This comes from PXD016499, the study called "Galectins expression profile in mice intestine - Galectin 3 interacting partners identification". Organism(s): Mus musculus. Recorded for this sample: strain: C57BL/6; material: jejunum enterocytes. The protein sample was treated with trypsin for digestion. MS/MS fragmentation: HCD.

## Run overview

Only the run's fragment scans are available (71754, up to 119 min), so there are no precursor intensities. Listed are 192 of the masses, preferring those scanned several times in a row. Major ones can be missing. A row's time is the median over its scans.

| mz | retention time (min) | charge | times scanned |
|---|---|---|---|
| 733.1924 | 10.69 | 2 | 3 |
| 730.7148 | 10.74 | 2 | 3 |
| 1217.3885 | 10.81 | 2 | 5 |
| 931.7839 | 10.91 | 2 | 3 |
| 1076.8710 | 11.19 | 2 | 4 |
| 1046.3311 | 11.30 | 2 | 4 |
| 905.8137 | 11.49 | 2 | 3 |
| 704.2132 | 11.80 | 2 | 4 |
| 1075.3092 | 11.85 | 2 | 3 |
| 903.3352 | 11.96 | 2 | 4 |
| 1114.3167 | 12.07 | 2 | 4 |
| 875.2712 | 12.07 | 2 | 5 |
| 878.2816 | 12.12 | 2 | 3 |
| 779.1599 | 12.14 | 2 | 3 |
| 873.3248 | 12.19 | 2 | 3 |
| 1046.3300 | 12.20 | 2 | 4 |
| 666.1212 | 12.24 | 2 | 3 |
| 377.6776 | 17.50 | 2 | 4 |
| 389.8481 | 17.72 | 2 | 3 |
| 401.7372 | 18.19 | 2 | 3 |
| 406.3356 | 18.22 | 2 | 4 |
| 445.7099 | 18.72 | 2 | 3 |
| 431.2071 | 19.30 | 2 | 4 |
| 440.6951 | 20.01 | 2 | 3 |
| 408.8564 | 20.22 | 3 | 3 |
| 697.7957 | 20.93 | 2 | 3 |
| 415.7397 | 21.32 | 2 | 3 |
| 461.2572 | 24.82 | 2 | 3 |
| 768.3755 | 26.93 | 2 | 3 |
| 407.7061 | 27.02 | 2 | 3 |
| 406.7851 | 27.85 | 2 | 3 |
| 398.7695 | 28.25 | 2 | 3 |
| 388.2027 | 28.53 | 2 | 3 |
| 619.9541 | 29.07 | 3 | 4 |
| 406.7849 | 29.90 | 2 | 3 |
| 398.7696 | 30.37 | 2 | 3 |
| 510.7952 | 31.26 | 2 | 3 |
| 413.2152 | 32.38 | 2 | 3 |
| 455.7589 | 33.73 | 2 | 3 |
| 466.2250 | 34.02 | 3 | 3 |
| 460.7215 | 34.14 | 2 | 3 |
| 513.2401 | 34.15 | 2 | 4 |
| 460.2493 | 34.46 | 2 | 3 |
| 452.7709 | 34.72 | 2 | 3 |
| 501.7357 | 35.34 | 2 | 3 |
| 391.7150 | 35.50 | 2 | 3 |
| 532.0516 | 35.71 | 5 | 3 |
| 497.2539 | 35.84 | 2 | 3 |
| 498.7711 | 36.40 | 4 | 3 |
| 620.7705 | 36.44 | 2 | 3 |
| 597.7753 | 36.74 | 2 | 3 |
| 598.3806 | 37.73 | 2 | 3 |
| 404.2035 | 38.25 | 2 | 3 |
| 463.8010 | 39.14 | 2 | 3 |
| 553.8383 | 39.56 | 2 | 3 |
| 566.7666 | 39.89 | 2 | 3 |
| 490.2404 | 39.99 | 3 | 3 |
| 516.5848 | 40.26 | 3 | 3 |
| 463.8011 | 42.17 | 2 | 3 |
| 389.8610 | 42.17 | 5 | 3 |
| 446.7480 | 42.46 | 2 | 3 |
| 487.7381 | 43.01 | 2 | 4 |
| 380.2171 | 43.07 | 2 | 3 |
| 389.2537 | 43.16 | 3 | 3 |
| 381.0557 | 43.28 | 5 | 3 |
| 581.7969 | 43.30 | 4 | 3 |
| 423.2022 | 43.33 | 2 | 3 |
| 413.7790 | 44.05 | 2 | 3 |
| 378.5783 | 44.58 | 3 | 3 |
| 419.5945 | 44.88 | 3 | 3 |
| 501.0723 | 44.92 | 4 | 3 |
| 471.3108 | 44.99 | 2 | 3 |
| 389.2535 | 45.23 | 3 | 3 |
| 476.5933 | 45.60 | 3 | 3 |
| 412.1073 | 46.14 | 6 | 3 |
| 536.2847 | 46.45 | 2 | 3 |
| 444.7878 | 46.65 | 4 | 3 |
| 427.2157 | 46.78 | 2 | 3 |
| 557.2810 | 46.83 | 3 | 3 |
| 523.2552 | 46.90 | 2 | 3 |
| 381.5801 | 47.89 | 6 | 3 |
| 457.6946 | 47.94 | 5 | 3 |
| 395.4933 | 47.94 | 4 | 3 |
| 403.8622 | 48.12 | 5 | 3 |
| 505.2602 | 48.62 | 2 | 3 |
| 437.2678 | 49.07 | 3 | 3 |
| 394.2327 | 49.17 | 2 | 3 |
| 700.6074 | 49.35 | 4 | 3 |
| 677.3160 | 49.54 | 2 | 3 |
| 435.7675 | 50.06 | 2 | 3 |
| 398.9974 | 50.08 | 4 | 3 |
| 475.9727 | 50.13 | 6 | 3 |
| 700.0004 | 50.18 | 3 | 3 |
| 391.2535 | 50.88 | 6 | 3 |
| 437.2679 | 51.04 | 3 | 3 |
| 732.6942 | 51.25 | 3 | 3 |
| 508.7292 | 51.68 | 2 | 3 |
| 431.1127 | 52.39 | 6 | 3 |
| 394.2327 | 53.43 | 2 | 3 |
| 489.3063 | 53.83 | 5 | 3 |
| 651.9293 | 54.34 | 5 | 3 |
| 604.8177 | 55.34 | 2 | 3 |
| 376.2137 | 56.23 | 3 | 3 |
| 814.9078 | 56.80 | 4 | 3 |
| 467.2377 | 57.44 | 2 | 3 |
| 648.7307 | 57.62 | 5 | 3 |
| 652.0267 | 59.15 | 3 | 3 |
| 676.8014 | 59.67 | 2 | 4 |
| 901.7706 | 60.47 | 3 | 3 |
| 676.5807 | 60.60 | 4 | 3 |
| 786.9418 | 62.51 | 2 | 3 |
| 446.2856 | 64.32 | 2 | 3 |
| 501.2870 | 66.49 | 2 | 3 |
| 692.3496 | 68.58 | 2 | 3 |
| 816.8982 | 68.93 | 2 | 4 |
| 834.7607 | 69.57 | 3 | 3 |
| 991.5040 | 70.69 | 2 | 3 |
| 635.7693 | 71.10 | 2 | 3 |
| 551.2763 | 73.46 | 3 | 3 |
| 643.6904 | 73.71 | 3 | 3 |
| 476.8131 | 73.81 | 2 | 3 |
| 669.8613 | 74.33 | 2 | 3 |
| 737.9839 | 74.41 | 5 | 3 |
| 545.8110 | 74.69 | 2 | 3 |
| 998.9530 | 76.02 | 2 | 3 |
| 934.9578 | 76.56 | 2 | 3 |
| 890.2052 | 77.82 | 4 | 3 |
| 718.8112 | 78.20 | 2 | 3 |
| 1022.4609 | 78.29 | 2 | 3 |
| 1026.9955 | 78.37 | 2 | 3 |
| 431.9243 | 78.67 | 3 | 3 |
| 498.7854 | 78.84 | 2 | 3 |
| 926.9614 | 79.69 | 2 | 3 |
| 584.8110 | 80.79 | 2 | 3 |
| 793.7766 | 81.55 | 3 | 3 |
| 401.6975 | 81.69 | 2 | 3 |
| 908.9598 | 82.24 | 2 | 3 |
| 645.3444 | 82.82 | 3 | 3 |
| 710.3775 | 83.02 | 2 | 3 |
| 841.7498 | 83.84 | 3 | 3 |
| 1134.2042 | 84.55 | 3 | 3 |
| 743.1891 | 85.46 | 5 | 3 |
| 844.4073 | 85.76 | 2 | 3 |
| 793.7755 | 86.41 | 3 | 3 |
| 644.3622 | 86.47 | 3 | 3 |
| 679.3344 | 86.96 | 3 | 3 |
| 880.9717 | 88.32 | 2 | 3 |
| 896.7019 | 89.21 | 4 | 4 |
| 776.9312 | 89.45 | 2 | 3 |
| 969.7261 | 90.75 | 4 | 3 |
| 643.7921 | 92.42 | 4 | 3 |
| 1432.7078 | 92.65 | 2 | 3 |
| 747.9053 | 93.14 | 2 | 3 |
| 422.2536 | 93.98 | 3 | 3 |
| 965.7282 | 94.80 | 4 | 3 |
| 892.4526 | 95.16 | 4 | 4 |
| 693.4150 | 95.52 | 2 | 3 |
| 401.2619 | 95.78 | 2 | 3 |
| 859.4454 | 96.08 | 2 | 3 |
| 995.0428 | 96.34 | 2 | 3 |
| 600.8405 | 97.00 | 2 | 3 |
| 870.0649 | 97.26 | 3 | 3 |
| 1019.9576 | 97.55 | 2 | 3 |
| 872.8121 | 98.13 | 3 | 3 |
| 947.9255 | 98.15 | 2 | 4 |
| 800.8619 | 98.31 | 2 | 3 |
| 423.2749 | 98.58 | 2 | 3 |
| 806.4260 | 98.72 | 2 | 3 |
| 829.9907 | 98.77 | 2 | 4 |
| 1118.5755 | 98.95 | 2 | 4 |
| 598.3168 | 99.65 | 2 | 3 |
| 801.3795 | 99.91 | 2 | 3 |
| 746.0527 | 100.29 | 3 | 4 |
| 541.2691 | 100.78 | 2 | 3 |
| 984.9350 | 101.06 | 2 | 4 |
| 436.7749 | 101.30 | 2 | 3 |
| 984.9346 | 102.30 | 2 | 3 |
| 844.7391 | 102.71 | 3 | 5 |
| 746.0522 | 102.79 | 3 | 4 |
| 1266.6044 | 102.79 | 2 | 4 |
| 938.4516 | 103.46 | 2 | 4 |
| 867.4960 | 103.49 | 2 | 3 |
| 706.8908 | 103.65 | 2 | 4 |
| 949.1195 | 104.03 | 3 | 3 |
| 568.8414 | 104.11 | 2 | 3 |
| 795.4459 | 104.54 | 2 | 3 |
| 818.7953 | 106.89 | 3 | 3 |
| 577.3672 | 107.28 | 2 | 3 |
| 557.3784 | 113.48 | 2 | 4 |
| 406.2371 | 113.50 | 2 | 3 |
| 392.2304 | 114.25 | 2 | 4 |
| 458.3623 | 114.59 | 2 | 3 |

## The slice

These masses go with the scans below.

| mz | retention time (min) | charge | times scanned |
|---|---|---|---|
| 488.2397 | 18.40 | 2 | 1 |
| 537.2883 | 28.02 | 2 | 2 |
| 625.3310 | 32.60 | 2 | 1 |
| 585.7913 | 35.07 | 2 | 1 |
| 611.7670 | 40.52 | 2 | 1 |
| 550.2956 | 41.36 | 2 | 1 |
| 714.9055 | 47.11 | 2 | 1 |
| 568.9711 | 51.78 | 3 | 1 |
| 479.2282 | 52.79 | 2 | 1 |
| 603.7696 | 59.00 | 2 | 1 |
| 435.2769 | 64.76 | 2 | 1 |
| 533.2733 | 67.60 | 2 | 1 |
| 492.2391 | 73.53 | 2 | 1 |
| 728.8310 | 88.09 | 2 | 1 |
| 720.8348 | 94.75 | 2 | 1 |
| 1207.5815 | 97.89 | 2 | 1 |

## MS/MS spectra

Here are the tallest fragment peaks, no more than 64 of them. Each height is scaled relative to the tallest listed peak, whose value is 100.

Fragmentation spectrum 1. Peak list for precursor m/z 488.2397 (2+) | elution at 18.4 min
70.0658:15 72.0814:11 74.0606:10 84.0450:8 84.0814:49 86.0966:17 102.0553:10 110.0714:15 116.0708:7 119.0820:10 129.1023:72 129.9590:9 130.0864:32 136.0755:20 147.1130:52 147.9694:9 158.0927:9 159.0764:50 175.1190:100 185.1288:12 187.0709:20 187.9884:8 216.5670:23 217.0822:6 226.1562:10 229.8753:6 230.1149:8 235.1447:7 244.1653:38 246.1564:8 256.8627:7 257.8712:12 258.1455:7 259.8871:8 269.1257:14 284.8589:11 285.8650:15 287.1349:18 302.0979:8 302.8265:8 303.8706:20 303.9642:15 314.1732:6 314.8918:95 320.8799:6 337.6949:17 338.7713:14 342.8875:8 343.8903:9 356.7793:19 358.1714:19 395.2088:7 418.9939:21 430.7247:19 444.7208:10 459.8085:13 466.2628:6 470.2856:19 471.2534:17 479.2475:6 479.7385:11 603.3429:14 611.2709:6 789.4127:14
Possible peptides:
#1 DADERIEK (0.98)
Assigned peaks:
84.0450: Imm-E-H2O
84.0814: Imm-K-NH3
86.0966: Imm-L/I
102.0553: Imm-E
129.1023: y_1-H2O
130.0864: y_1-NH3
147.1130: y_1
159.0764: a_2
187.0709: b_2
258.1455: y_2-H2O
302.0979: b_3
337.6949: y_5++
395.2088: y_6++
430.7247: y_7++
789.4127: y_6

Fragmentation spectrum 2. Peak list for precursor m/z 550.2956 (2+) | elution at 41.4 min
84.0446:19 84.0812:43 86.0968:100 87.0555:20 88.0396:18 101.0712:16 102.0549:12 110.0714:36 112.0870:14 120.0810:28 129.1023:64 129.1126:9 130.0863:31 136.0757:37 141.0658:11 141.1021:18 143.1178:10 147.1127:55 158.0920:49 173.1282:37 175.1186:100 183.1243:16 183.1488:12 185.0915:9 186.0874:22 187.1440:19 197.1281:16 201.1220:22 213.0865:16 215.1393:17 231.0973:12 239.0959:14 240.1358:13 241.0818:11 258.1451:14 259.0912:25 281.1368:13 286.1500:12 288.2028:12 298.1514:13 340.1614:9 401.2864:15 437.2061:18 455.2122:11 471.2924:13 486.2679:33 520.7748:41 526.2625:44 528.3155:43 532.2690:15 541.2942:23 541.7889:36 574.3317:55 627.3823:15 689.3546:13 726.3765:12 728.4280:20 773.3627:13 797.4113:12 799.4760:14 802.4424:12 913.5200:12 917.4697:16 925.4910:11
Possible peptides:
#1 [+26.0157]-RDIDSLAQR (0.80)
Assigned peaks:
84.0446: Imm-Q-NH3
86.0968: Imm-L/I
88.0396: Imm-D
101.0712: Imm-Q
112.0870: Imm-R-NH3
129.1126: Imm-R
158.0920: y_1-NH3
175.1186: y_1
183.1243: b_1
286.1500: y_2-NH3
298.1514: b_2
526.2625: b_4
541.2942: prec-H2O++
541.7889: prec-NH3++
574.3317: y_5
689.3546: y_6
726.3765: b_6
797.4113: b_7
802.4424: y_7
917.4697: y_8

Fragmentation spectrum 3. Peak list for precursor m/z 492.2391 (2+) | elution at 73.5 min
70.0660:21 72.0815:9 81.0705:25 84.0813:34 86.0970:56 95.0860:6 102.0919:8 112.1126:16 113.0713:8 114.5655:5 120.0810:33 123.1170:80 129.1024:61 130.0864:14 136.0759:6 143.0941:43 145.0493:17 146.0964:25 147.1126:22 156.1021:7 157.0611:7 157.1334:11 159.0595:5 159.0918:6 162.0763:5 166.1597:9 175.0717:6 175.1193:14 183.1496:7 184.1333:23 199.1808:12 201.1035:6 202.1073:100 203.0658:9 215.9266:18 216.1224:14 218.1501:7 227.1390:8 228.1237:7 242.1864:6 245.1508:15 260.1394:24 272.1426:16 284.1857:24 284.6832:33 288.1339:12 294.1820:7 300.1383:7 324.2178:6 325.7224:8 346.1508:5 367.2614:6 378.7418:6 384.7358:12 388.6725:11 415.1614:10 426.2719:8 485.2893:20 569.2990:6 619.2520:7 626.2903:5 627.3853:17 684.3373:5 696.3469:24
Possible peptides:
#1 [+26.0157]-IC[+57.0215]DFGFAK (0.40)
Assigned peaks:
84.0813: Imm-K-NH3
86.0970: Imm-L/I
112.1126: a_1
120.0810: Imm-F
129.1024: y_1-H2O
130.0864: y_1-NH3
147.1126: y_1
218.1501: y_2
272.1426: a_2
300.1383: b_2
415.1614: b_3
569.2990: y_5
619.2520: b_5
684.3373: y_6

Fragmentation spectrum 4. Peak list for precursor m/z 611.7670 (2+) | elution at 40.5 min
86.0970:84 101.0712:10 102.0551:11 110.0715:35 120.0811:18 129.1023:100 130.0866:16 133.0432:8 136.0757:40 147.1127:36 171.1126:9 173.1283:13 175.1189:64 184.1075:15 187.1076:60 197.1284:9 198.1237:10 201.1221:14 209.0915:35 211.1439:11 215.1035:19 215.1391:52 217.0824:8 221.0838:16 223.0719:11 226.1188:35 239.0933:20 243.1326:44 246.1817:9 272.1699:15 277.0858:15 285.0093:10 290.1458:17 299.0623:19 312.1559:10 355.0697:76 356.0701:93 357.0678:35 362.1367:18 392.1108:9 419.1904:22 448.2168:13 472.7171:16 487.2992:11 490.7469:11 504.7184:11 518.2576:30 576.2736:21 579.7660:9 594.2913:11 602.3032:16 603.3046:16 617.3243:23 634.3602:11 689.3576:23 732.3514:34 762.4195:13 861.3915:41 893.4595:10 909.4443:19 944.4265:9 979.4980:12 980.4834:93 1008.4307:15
Possible peptides:
#1 DVM[+15.9949]EDVVEDR (0.99)
Assigned peaks:
102.0551: Imm-E
175.1189: y_1
187.1076: a_2
215.1035: b_2
290.1458: y_2
362.1367: b_3
392.1108: M[+15.9949]ED internal
419.1904: y_3
472.7171: y_8-CH4SO++
504.7184: y_8++
518.2576: y_4
579.7660: prec-CH4SO++
617.3243: y_5
732.3514: y_6
861.3915: y_7
944.4265: y_8-CH4SO
1008.4307: y_8

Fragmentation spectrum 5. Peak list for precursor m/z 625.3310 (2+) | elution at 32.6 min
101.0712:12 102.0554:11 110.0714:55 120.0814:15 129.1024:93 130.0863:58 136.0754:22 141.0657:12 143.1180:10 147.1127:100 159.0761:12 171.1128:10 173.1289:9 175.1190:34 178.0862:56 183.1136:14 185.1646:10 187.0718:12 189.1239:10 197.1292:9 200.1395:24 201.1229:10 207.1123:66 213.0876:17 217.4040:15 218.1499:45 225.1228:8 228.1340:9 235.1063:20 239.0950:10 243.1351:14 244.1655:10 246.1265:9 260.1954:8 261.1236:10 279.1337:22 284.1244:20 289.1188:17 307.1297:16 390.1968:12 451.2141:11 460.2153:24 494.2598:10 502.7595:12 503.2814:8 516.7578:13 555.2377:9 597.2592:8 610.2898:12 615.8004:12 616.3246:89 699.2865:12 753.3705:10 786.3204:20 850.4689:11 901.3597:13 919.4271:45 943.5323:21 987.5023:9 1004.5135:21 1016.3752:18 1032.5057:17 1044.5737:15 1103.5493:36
Possible peptides:
#1 [+42.0106]-YTGTRPSNLAK (0.90)
Assigned peaks:
129.1024: y_1-H2O
130.0863: y_1-NH3
136.0754: Imm-Y
141.0657: TG-H2O internal
147.1127: y_1
159.0761: TG internal
178.0862: a_1
200.1395: y_2-H2O
201.1229: y_2-NH3
218.1499: y_2
228.1340: NL internal
279.1337: a_2
289.1188: b_2-H2O
307.1297: b_2
451.2141: b_8-H2O++
460.2153: b_8++
516.7578: b_9++
616.3246: prec-H2O++
919.4271: b_8
943.5323: y_9
1004.5135: a_9
1032.5057: b_9
1044.5737: y_10
1103.5493: b_10

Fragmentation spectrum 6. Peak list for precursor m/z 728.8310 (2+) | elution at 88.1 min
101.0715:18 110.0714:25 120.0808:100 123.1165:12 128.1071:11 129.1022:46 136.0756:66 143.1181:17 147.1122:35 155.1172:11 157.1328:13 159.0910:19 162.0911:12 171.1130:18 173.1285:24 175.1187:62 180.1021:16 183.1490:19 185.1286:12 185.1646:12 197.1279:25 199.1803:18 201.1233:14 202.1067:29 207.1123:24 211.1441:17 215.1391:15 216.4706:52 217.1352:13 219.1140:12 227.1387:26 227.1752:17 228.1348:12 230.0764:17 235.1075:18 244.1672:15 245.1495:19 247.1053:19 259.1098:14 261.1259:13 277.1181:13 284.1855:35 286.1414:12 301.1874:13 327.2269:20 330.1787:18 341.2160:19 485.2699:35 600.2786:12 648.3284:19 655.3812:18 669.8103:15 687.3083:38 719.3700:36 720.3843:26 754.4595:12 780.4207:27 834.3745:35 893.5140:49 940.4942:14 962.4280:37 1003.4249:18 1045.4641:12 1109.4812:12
Possible peptides:
#1 FSLM[+15.9949]QFSDYFR (0.99)
Assigned peaks:
101.0715: Imm-Q
120.0808: Imm-F
136.0756: Imm-Y
175.1187: y_1
207.1123: a_2
235.1075: b_2
330.1787: b_3-H2O
600.2786: y_4
687.3083: y_5
834.3745: y_6
962.4280: y_7
1109.4812: y_8

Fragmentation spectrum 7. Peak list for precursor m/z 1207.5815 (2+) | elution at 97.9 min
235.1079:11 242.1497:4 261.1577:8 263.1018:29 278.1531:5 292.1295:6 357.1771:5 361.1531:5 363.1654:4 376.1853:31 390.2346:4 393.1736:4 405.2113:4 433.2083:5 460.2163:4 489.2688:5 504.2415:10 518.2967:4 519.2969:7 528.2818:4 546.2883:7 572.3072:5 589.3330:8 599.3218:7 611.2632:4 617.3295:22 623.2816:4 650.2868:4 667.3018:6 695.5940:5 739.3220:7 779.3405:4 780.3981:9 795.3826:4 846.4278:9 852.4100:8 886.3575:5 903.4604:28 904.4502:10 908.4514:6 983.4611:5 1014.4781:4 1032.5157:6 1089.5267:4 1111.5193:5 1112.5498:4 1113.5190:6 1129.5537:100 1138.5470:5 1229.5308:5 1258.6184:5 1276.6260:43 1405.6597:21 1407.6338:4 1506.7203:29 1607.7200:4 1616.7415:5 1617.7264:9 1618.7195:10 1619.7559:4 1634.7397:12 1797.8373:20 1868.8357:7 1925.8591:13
Possible peptides:
#1 DFLLGAYQTEFPEGPTEQLMK (0.99)
Assigned peaks:
235.1079: a_2
242.1497: QL internal
261.1577: FL internal
263.1018: b_2
278.1531: y_2
292.1295: YQ internal
363.1654: AYQ internal
376.1853: b_3
393.1736: YQT internal
405.2113: LGAY internal
489.2688: b_4
518.2967: a_5
519.2969: y_4
528.2818: b_5-H2O
546.2883: b_5
589.3330: a_6
599.3218: b_6-H2O
611.2632: PEGPTE internal
617.3295: b_6
780.3981: b_7
846.4278: y_7
903.4604: y_8
908.4514: b_8
1014.4781: y_9-H2O
1032.5157: y_9
1112.5498: y_10-NH3
1129.5537: y_10
1138.5470: b_10
1258.6184: y_11-H2O
1276.6260: y_11
1405.6597: y_12
1506.7203: y_13
1616.7415: y_14-H2O
1617.7264: y_14-NH3
1618.7195: y_14-NH3 iso1
1797.8373: y_15
1925.8591: y_17

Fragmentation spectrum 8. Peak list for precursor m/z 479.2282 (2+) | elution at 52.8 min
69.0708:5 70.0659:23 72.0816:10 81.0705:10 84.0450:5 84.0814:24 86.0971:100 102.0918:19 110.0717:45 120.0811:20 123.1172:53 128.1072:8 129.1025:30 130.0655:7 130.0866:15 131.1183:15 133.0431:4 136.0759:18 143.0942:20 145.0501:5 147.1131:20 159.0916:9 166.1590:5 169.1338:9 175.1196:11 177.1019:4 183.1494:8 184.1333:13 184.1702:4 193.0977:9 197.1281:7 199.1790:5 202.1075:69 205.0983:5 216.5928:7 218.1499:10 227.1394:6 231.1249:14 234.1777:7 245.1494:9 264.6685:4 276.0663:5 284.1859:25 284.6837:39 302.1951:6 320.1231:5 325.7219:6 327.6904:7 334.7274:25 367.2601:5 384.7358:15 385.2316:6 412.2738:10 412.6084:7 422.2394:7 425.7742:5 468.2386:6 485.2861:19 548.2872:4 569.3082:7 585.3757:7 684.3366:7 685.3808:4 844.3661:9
Possible peptides:
#1 IC[+57.0215]DFGFAK (0.99)
Assigned peaks:
84.0814: Imm-K-NH3
86.0971: Imm-L/I
120.0811: Imm-F
129.1025: y_1-H2O
130.0866: y_1-NH3
133.0431: Imm-C(cam)
147.1131: y_1
218.1499: y_2
320.1231: DFG internal
422.2394: y_4
569.3082: y_5
684.3366: y_6
844.3661: y_7

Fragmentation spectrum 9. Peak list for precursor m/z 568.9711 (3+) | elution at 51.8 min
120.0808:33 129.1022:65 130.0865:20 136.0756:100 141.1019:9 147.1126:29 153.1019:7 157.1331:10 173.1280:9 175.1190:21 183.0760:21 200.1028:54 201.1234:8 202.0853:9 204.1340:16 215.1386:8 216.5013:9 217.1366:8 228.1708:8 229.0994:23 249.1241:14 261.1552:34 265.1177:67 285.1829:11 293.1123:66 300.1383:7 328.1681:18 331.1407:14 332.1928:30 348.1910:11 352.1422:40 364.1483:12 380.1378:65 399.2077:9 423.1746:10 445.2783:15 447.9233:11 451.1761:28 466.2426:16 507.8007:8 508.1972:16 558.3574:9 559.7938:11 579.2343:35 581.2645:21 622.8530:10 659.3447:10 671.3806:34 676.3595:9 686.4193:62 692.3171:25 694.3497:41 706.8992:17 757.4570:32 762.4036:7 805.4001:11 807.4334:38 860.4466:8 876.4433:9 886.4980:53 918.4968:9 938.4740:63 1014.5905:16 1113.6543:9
Possible peptides:
#1 YEAPMVKPLNTLSNK (0.99)
Assigned peaks:
129.1022: y_1-H2O
130.0865: y_1-NH3
136.0756: Imm-Y
147.1126: y_1
261.1552: y_2
265.1177: a_2
293.1123: b_2
300.1383: APM internal
328.1681: PMV internal
348.1910: y_3
364.1483: b_3
399.2077: APMV internal
447.9233: y_12+++
507.8007: y_9++
622.8530: y_11++
671.3806: y_12++
676.3595: y_6
706.8992: y_13++
886.4980: y_8
1014.5905: y_9
1113.6543: y_10

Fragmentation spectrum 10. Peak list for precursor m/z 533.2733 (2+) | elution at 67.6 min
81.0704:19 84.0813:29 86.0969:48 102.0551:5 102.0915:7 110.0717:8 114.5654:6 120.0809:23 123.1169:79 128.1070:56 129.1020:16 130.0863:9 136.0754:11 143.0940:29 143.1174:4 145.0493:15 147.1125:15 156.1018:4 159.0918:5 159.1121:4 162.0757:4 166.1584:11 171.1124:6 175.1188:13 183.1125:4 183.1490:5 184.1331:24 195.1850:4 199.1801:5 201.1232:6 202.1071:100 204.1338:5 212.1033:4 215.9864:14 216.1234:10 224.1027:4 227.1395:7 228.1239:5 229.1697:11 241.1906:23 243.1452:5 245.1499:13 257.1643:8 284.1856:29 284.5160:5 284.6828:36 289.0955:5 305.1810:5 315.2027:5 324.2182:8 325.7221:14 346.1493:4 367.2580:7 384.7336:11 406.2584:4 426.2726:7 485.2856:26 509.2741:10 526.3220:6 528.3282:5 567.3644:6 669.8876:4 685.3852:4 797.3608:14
Possible peptides:
#1 [+42.0106]-IIC[+57.0215]QGFTGK (0.75)
Assigned peaks:
84.0813: Imm-K-NH3
86.0969: Imm-L/I
120.0809: Imm-F
128.1070: a_1
129.1020: y_1-H2O
130.0863: y_1-NH3
147.1125: y_1
156.1018: b_1
204.1338: y_2
241.1906: a_2
305.1810: y_3
509.2741: y_5
797.3608: y_7

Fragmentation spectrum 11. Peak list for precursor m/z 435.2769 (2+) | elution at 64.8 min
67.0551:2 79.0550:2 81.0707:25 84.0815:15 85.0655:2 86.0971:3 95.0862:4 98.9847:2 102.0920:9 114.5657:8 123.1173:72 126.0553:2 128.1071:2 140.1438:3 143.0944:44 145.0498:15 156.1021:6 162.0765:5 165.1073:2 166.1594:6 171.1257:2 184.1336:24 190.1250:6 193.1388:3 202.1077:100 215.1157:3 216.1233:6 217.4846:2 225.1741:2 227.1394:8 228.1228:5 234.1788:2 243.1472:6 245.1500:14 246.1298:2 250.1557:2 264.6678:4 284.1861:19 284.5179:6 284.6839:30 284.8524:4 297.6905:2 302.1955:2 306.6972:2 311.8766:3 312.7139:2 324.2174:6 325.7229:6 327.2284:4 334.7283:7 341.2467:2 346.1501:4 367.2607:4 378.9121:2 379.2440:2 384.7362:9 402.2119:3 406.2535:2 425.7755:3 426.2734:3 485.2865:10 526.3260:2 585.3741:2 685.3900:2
Possible peptides:
#1 KGRPKQR (0.65)
Assigned peaks:
84.0815: Imm-K-NH3
264.6678: y_4++
284.1861: b_5++
324.2174: b_3-H2O
426.2734: prec-H2O++

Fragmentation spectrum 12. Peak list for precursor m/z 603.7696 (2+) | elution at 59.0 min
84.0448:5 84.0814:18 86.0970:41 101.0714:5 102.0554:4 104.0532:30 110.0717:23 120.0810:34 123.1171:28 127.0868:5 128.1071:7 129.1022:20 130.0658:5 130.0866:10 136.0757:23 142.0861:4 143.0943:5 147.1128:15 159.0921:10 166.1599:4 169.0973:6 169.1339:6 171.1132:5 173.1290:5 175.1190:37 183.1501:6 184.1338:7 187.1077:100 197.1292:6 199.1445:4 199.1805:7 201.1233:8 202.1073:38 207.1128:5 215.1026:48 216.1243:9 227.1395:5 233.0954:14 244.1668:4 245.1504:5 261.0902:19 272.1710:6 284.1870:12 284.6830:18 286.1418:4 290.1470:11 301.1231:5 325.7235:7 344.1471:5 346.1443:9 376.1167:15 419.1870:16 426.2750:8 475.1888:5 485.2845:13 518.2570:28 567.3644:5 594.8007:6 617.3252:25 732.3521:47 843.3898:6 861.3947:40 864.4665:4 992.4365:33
Compared with scan 4, the neutral mass is about 15.99 Da lighter. The peaks in common include scan 4's b_2, y_1, y_2, y_3, y_4, y_5, y_6 and y_7. Shifted by that mass: that scan's b_3 to 346.1443, y_8 to 992.4365.
Possible peptides:
#1 DVMEDVVEDR (0.99)
Assigned peaks:
84.0448: Imm-E-H2O
102.0554: Imm-E
104.0532: Imm-M
175.1190: y_1
187.1077: a_2
199.1445: VV internal
215.1026: b_2
233.0954: ME-CO internal
261.0902: ME internal
290.1470: y_2
344.1471: EDV internal
346.1443: b_3
376.1167: MED internal
419.1870: y_3
475.1888: b_4
518.2570: y_4
617.3252: y_5
732.3521: y_6
843.3898: y_7-H2O
861.3947: y_7
992.4365: y_8

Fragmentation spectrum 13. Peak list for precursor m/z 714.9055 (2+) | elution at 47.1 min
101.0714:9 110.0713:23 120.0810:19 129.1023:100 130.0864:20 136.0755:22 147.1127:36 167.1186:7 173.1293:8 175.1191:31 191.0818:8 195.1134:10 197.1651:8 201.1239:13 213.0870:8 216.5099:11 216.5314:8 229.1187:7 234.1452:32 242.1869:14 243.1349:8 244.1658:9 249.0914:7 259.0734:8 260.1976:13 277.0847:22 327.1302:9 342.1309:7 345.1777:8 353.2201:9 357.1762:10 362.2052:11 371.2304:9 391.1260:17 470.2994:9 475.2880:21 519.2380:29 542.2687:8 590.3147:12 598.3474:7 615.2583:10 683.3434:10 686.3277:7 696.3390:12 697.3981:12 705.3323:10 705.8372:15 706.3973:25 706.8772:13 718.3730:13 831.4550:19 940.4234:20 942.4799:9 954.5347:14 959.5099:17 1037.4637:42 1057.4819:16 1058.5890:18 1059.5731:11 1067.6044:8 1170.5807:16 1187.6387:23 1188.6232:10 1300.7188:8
Possible peptides:
#1 KLEVQLQDLQSK (0.99)
Assigned peaks:
101.0714: Imm-Q
129.1023: y_1-H2O
130.0864: y_1-NH3
147.1127: y_1
234.1452: y_2
242.1869: b_2
345.1777: y_3-NH3
353.2201: b_3-H2O
357.1762: EVQ internal
362.2052: y_3
371.2304: b_3
470.2994: b_4
475.2880: y_4
590.3147: y_5
598.3474: b_5
706.3973: prec-NH3++
718.3730: y_6
831.4550: y_7
942.4799: y_8-NH3
954.5347: b_8
959.5099: y_8
1058.5890: y_9
1067.6044: b_9
1170.5807: y_10-NH3
1187.6387: y_10
1300.7188: y_11

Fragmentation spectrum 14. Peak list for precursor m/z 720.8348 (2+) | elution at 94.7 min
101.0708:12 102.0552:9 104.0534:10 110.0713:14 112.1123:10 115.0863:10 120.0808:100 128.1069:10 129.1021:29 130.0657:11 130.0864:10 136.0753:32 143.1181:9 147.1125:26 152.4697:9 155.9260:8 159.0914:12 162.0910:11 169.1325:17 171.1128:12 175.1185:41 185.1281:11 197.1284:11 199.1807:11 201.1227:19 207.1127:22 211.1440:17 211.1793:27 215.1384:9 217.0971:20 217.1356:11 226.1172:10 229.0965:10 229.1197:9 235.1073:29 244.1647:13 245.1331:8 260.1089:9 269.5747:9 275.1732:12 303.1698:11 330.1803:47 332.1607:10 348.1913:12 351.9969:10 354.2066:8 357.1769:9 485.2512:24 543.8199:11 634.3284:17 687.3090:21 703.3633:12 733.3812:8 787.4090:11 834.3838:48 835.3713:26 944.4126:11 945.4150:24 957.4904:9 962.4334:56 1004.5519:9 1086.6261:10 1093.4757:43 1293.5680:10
Against scan 6, this peptide measures about 15.99 Da lighter. Shared peaks include that scan's b_2, y_1, y_5, y_6 and y_7. Moved by the same mass: scan 6's y_8 to 1093.4757.
Possible peptides:
#1 FSLMQFSDYFR (0.99)
Assigned peaks:
101.0708: Imm-Q
104.0534: Imm-M
120.0808: Imm-F
136.0753: Imm-Y
175.1185: y_1
201.1227: SL internal
207.1127: a_2
217.0971: b_2-H2O
217.1356: LM-CO internal
235.1073: b_2
245.1331: LM internal
330.1803: b_3-H2O
332.1607: SLM internal
348.1913: b_3
485.2512: y_3
687.3090: y_5
834.3838: y_6
945.4150: y_7-NH3
962.4334: y_7
1093.4757: y_8

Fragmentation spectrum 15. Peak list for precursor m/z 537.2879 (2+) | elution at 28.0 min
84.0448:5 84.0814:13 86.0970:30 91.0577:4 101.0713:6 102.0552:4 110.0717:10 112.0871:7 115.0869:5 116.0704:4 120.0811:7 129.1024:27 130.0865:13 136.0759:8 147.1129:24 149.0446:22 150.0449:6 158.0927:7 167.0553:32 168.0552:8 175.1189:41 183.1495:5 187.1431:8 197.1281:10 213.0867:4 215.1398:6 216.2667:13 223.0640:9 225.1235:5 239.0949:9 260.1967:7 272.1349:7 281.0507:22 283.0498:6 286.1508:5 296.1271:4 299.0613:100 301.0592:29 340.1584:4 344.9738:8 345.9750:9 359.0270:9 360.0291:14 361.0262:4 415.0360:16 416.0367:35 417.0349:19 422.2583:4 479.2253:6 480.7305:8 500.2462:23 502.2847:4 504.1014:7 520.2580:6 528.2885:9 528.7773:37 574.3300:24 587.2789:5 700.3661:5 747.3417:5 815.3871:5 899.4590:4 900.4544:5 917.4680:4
Possible peptides:
#1 RDIDSLAQR (0.99)
Assigned peaks:
84.0448: Imm-Q-NH3
86.0970: Imm-L/I
101.0713: Imm-Q
112.0871: Imm-R-NH3
158.0927: y_1-NH3
175.1189: y_1
272.1349: b_2
286.1508: y_2-NH3
500.2462: b_4
528.2885: prec-H2O++
528.7773: prec-NH3++
574.3300: y_5
587.2789: b_5
700.3661: b_6
899.4590: b_8
917.4680: y_8

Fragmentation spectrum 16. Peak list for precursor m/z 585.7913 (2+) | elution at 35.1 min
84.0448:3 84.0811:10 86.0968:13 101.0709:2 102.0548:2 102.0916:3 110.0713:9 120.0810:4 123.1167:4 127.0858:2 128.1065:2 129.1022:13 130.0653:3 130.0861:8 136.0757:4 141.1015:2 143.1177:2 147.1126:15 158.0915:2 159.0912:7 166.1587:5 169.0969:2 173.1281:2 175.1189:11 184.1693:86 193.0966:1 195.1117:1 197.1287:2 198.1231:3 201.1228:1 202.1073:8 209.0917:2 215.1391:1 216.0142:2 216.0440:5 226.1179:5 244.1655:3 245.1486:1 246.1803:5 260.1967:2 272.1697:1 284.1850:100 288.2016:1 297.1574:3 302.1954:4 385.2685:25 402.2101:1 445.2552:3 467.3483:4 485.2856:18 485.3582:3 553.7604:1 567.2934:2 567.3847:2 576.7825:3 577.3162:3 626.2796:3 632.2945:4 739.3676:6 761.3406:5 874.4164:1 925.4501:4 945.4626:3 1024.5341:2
Possible peptides:
#1 [+26.0157]-QAALEEEQAR (0.40)
Assigned peaks:
84.0448: Imm-E-H2O
86.0968: Imm-L/I
101.0709: Imm-Q
102.0548: Imm-E
127.0858: a_1
158.0915: y_1-NH3
175.1189: y_1
198.1231: a_2
209.0917: b_2-NH3
226.1179: b_2
297.1574: b_3
576.7825: prec-H2O++
632.2945: y_5
761.3406: y_6
874.4164: y_7
945.4626: y_8

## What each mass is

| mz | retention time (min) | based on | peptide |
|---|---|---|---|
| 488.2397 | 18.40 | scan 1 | DADERIEK |
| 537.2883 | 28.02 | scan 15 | RDIDSLAQR |
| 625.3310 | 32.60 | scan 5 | [+42.0106]-YTGTRPSNLAK |
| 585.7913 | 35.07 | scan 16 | [+26.0157]-QAALEEEQAR (only a guess) |
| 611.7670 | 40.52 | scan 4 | DVM[+15.9949]EDVVEDR |
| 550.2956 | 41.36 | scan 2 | [+26.0157]-RDIDSLAQR (uncertain) |
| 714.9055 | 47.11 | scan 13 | KLEVQLQDLQSK |
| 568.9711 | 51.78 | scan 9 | YEAPMVKPLNTLSNK |
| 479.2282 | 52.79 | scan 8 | IC[+57.0215]DFGFAK |
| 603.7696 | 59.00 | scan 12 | DVMEDVVEDR |
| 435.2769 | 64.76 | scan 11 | KGRPKQR (uncertain) |
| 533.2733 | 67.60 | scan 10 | [+42.0106]-IIC[+57.0215]QGFTGK (uncertain) |
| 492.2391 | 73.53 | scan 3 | [+26.0157]-IC[+57.0215]DFGFAK (only a guess) |
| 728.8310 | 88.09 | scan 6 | FSLM[+15.9949]QFSDYFR |
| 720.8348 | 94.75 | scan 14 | FSLMQFSDYFR |
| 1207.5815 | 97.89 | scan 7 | DFLLGAYQTEFPEGPTEQLMK |